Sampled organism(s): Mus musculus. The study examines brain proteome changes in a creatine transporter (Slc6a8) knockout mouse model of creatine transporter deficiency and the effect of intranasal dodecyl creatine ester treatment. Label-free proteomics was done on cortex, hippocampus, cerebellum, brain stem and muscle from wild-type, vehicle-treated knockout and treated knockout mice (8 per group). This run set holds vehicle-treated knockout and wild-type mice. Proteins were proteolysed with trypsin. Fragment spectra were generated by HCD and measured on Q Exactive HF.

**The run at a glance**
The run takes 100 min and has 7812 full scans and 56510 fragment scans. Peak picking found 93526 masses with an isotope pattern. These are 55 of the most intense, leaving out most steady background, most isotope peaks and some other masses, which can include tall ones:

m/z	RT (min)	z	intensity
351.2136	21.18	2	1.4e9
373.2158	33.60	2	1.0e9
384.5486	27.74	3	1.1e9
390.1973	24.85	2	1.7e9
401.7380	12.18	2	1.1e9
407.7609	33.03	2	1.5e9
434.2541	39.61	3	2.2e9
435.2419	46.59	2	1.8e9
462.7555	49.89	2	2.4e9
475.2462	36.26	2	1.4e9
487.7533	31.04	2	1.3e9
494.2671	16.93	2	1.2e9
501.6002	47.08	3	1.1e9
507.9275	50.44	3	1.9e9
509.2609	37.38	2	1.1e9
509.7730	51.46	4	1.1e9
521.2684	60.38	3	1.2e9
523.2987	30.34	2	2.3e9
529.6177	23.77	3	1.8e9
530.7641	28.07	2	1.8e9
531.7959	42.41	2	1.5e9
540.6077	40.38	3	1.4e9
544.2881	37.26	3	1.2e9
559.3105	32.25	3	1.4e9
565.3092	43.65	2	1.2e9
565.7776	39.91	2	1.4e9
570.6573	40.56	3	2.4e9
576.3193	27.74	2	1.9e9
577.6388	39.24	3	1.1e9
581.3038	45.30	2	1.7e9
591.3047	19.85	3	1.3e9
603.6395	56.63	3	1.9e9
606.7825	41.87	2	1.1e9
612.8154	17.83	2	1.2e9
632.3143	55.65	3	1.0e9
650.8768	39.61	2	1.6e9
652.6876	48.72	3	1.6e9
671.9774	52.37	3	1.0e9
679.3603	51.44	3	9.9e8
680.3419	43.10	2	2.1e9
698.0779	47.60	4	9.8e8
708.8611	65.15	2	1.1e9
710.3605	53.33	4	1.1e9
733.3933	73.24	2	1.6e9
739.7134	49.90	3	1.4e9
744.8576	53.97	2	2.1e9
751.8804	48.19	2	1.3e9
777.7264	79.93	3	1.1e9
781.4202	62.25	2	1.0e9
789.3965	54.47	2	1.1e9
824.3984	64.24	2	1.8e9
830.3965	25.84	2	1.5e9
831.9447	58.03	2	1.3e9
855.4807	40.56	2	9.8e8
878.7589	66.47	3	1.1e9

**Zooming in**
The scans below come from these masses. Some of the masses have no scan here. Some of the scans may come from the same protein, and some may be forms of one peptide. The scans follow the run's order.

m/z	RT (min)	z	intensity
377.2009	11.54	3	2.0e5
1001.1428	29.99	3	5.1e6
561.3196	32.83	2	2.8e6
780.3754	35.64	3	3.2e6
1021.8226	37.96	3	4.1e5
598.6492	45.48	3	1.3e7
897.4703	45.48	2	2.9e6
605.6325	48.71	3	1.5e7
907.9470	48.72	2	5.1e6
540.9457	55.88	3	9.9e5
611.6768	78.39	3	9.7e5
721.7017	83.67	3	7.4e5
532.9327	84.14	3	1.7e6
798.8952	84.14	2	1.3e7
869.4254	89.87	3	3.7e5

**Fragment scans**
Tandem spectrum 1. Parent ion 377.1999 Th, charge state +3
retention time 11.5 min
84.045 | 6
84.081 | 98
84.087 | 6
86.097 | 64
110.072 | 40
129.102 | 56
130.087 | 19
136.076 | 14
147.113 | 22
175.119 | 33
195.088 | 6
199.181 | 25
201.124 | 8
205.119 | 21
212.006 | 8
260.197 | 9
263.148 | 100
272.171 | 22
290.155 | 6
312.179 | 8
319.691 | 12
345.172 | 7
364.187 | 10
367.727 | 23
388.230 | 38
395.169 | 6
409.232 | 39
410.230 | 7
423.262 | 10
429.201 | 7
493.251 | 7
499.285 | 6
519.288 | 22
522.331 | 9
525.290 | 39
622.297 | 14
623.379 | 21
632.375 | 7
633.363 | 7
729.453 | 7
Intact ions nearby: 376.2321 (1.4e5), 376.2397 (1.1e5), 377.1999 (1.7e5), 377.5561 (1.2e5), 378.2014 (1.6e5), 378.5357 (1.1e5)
Annotation: [(84.045, "imm. E-18"), (110.072, "imm. H"), (175.119, "y1"), (205.119, "y3(2+)"), (312.179, "y2"), (409.232, "y3"), (493.251, "b6"), (622.297, "b7")]
Proposed peptide: GAVHGAEVPHR (prob. 99%)
Source protein: Isoform 3 of Titin (Ttn, A2ASS6-3)

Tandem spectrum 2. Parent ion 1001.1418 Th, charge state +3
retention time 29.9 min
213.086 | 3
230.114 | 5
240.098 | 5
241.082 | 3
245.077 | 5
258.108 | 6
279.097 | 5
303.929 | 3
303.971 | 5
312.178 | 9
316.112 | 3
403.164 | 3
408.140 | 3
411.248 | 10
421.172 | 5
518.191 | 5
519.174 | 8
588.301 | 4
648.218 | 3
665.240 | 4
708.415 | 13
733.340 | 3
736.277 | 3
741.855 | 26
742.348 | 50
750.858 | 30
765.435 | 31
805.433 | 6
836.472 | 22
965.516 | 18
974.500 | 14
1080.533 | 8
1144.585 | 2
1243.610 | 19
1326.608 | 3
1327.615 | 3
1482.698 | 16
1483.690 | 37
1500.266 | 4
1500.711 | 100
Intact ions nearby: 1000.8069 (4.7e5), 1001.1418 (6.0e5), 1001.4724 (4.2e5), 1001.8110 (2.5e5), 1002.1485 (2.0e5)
Annotation: no ion series assigned
Proposed peptide: no reliable match

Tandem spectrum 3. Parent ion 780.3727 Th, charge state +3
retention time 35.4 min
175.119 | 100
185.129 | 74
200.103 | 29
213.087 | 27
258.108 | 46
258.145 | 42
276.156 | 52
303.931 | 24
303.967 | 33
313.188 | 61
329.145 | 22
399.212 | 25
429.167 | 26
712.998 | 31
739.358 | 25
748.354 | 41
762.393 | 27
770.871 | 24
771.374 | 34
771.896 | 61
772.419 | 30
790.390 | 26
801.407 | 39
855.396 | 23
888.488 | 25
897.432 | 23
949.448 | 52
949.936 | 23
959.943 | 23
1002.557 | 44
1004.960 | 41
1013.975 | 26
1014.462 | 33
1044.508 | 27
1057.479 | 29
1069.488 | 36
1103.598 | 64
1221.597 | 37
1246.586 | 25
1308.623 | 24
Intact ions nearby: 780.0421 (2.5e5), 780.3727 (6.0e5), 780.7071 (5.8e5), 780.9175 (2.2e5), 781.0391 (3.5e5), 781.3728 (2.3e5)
Annotation: no ion series assigned
Proposed peptide: not identified
Part of the spectrum fits: LAQSNGWGVM(+15.99)VSHR [z=2] - y1 175.119, b2 185.129, b3 313.188, y3 399.212, y7 801.407, y9 1044.508, b12 1246.586

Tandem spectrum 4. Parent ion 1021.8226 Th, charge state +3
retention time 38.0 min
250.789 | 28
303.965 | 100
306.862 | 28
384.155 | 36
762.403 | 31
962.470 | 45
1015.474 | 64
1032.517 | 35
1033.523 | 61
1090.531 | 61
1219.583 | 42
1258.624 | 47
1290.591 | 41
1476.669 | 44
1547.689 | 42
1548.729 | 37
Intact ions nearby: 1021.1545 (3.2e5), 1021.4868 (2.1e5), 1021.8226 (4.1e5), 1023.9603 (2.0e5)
Annotation: [(762.403, "y7"), (962.470, "y9"), (1015.474, "y21(2+)"), (1032.517, "b10"), (1033.523, "y10"), (1090.531, "y11"), (1219.583, "y12"), (1476.669, "y15"), (1547.689, "y16")]
Proposed peptide: VTKSEEASSLPNGDVAGEAEGAAEGTEKAEK picked at isotope +2 (prob. 90%)
Source protein: SH3 domain-binding glutamic acid-rich protein (Sh3bgr, Q9WUZ7)

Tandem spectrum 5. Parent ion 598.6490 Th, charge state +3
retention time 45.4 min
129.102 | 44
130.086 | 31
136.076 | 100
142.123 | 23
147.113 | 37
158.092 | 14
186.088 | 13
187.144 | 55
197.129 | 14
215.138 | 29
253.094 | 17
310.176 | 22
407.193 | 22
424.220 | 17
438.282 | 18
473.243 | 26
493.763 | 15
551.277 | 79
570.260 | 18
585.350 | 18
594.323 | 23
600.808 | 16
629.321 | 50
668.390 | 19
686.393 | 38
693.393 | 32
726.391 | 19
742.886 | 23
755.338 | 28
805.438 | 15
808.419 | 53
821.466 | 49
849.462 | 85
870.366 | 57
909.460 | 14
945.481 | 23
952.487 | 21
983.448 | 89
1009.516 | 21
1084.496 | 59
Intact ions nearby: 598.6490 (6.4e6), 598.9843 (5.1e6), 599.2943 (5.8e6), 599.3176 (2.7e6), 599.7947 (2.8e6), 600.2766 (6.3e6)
Annotation: [(129.102, "y1-18"), (130.086, "y1-17"), (136.076, "imm. Y"), (147.113, "y1"), (253.094, "int HD"), (310.176, "y2"), (407.193, "y3-17"), (424.220, "y3"), (438.282, "b4"), (473.243, "y8(2+)"), (493.763, "b8(2+)"), (551.277, "b9(2+)"), (585.350, "b5"), (594.323, "y5"), (600.808, "b10(2+)"), (629.321, "b11(2+)"), (668.390, "b6-18"), (686.393, "b6"), (693.393, "y6"), (742.886, "b13(2+)"), (808.419, "y7"), (821.466, "a7"), (849.462, "b7"), (945.481, "y8")]
Proposed peptide: RPAIFTYHDVGLNYK (prob. 99%)
Source protein: Protein NDRG2 (Ndrg2, Q9QYG0)

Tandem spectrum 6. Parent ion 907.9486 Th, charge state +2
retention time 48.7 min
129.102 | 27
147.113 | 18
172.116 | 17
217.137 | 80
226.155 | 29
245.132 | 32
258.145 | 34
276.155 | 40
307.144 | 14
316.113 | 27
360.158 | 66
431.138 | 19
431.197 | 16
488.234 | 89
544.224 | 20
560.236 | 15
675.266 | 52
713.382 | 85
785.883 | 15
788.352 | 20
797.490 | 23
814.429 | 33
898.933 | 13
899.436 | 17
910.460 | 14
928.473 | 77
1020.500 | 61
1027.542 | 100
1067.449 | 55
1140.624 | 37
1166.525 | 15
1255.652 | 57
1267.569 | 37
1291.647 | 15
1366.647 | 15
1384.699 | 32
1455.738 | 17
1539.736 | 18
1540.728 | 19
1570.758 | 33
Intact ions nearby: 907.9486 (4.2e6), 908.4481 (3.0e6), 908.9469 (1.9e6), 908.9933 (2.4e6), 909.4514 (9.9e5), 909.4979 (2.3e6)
Annotation: [(129.102, "y1-18"), (147.113, "y1"), (217.137, "a2"), (226.155, "int PK"), (245.132, "b2"), (258.145, "y2-18"), (276.155, "y2"), (316.113, "int DAE"), (360.158, "b3"), (431.138, "int DAED"), (431.197, "b4"), (488.234, "y4"), (560.236, "b5"), (675.266, "b6"), (713.382, "y6"), (785.883, "y14(2+)"), (788.352, "b7"), (814.429, "y7"), (898.933, "parent-18(2+)"), (899.436, "parent-17(2+)"), (910.460, "y8-18"), (928.473, "y8"), (1027.542, "y9"), (1140.624, "y10"), (1255.652, "y11"), (1384.699, "y12"), (1455.738, "y13"), (1539.736, "b14"), (1540.728, "b14 M+1"), (1570.758, "y14")]
Proposed peptide: MLDAEDIVNTPKPDEK (prob. 99%)
Source protein: Alpha-actinin-3 (Actn3, O88990)

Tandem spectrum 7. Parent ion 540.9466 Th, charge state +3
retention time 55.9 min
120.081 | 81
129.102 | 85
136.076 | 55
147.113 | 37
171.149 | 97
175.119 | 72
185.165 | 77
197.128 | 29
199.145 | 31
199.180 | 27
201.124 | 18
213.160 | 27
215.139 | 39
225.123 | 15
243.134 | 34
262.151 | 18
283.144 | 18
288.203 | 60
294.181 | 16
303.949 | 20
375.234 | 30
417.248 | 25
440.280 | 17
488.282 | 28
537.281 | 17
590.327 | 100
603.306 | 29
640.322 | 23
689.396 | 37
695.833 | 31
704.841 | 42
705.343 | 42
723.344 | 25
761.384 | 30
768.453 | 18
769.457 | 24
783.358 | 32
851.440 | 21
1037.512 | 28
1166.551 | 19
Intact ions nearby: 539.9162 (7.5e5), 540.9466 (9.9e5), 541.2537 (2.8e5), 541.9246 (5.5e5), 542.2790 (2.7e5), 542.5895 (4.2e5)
Annotation: [(120.081, "imm. F"), (129.102, "y1-18"), (147.113, "y1"), (185.165, "a2"), (213.160, "b2"), (294.181, "y2"), (537.281, "y4"), (640.322, "y11(2+)"), (695.833, "y12-18(2+)"), (704.841, "y12(2+)"), (705.343, "y6-18"), (723.344, "y6"), (761.384, "y13(2+)"), (851.440, "y7"), (1037.512, "y9"), (1166.551, "y10")]
Proposed peptide: VLELEGEKGEWGFK (prob. 99%)
Source protein: COP9 signalosome complex subunit 2 (Cops2, P61202)

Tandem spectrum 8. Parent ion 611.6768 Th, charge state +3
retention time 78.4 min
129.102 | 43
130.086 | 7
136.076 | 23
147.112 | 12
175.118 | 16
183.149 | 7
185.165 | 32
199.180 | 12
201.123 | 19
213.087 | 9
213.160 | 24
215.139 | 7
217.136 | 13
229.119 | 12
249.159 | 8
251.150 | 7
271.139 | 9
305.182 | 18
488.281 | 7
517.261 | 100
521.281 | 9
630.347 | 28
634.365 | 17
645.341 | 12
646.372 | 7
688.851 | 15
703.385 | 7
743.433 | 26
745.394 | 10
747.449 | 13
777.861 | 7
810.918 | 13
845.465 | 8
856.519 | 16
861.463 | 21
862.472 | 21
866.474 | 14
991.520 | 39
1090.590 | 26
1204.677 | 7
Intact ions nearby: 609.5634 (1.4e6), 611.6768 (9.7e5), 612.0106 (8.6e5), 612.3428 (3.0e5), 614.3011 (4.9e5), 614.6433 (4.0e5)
Annotation: [(129.102, "y1-18"), (130.086, "y1-17"), (147.112, "y1"), (185.165, "int VI-28"), (201.123, "y2-17"), (213.087, "int PD"), (213.160, "int VI"), (229.119, "int ID"), (251.150, "int IH"), (271.139, "b3"), (305.182, "y3"), (517.261, "y5"), (521.281, "b5"), (630.347, "y6"), (634.365, "b6"), (743.433, "y7"), (747.449, "b7"), (862.472, "b8"), (991.520, "b9"), (1090.590, "b10")]
Proposed peptide: NGVIHLIDEVLIPDSAK (prob. 99%)
Source protein: Periostin (Postn, Q62009)

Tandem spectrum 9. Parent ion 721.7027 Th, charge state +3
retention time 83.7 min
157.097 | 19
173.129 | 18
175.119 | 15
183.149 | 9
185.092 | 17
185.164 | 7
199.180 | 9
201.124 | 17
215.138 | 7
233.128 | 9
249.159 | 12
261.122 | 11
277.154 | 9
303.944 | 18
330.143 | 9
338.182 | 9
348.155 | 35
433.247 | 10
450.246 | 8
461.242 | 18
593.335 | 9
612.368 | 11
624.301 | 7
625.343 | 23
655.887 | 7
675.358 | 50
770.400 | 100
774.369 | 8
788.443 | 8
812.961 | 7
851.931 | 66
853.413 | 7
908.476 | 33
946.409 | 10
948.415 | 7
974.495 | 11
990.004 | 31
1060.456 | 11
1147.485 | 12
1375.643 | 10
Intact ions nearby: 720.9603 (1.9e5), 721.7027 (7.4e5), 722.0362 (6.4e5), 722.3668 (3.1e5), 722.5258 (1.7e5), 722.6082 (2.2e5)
Annotation: [(157.097, "a2"), (175.119, "y1"), (185.092, "b2"), (233.128, "int PY-28"), (249.159, "int YL-28"), (261.122, "int PY"), (277.154, "int YL"), (330.143, "b3-18"), (338.182, "y6(2+)"), (348.155, "b3"), (433.247, "a4"), (450.246, "y4"), (461.242, "b4"), (624.301, "b5"), (675.358, "y6"), (770.400, "y14(2+)"), (788.443, "y7"), (851.931, "y15(2+)"), (908.476, "y16(2+)"), (990.004, "y17(2+)"), (1375.643, "b12")]
Proposed peptide: SPYLYPLYGLGELPQGFAR with a sodium ion in place of a proton (+21.982 Da); the site is not settled (prob. 40%) / something unlisted (prob. 60%)
Source protein: Rab GDP dissociation inhibitor beta (Gdi2, Q61598) (or a close relative), if the peptide is right

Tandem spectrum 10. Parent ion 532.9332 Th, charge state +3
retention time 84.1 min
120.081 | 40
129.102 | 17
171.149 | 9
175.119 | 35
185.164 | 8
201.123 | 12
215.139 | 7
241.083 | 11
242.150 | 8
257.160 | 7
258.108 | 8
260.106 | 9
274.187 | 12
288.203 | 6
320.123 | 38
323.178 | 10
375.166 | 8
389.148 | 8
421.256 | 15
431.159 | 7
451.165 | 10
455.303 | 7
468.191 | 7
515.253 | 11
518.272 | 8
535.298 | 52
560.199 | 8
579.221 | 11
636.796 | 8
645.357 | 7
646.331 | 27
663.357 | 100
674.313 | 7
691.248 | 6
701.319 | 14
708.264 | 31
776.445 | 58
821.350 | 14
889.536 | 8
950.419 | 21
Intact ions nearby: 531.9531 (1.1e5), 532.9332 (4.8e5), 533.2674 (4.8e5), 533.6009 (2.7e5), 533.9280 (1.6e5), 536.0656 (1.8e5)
Annotation: [(120.081, "imm. F"), (175.119, "y1"), (242.150, "int IQ"), (257.160, "y2-17"), (258.108, "int QE"), (260.106, "int MQ"), (274.187, "y2"), (320.123, "b3"), (389.148, "int MQE"), (421.256, "y3"), (451.165, "b4"), (518.272, "y4-17"), (535.298, "y4"), (579.221, "b5"), (646.331, "y5-17"), (663.357, "y5"), (708.264, "b6"), (776.445, "y6"), (821.350, "b7"), (889.536, "y7")]
Proposed peptide: FGDMQEIIQNFVR (prob. 99%)
Source protein: Protein NDRG2 (Ndrg2, Q9QYG0)

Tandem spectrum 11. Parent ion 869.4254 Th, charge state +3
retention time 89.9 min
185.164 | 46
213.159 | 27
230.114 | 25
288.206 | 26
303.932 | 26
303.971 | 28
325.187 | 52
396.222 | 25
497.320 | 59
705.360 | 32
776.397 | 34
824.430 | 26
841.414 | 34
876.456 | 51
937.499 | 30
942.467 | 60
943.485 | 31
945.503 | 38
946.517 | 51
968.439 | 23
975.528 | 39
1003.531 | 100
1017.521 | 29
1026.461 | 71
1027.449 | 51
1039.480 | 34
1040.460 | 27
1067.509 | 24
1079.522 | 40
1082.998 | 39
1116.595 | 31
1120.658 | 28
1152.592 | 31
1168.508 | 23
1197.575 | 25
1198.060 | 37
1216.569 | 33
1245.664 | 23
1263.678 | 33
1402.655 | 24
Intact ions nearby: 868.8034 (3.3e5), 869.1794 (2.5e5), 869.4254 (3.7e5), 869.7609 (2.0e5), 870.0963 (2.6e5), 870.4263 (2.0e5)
Annotation: [(185.164, "a2"), (213.159, "b2"), (968.439, "y8"), (1026.461, "y18(2+)"), (1039.480, "y9"), (1082.998, "y19(2+)"), (1168.508, "y10"), (1197.575, "y21(2+)")]
Proposed peptide: VLTQIGTSIQDFLEAEDDLSSFR + a sodium ion in place of a proton (+21.982 Da) (site open) (prob. 40%) / something unlisted (prob. 60%)
Source protein: Periostin (Postn, Q62009), if the peptide is right

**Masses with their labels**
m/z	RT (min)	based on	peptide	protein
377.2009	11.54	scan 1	GAVHGAEVPHR	Ttn
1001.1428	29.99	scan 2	not assigned	-
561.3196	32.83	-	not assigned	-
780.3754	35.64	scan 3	not assigned	-
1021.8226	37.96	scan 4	VTKSEEASSLPNGDVAGEAEGAAEGTEKAEK picked at isotope +2	Sh3bgr
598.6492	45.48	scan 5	RPAIFTYHDVGLNYK	Ndrg2
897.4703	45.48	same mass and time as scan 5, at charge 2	RPAIFTYHDVGLNYK	Ndrg2
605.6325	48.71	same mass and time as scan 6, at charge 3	MLDAEDIVNTPKPDEK	Actn3
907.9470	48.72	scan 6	MLDAEDIVNTPKPDEK	Actn3
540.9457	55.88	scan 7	VLELEGEKGEWGFK	Cops2
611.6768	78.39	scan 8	NGVIHLIDEVLIPDSAK	Postn
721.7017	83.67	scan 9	SPYLYPLYGLGELPQGFAR and a sodium ion in place of a proton (+21.982 Da), position not fixed by the fragments (only a guess)	Gdi2 (or a close relative), if the peptide is right
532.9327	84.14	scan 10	FGDMQEIIQNFVR	Ndrg2
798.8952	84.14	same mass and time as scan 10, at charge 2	FGDMQEIIQNFVR	Ndrg2
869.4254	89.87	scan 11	VLTQIGTSIQDFLEAEDDLSSFR with a sodium ion in place of a proton (+21.982 Da); the site is not settled (only a guess)	Postn, if the peptide is right

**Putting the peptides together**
- Scans 5 and 10: 2 peptides of Protein NDRG2 (Ndrg2, Q9QYG0). These scans cover residues 62-76 and 85-97 of its 371 residues.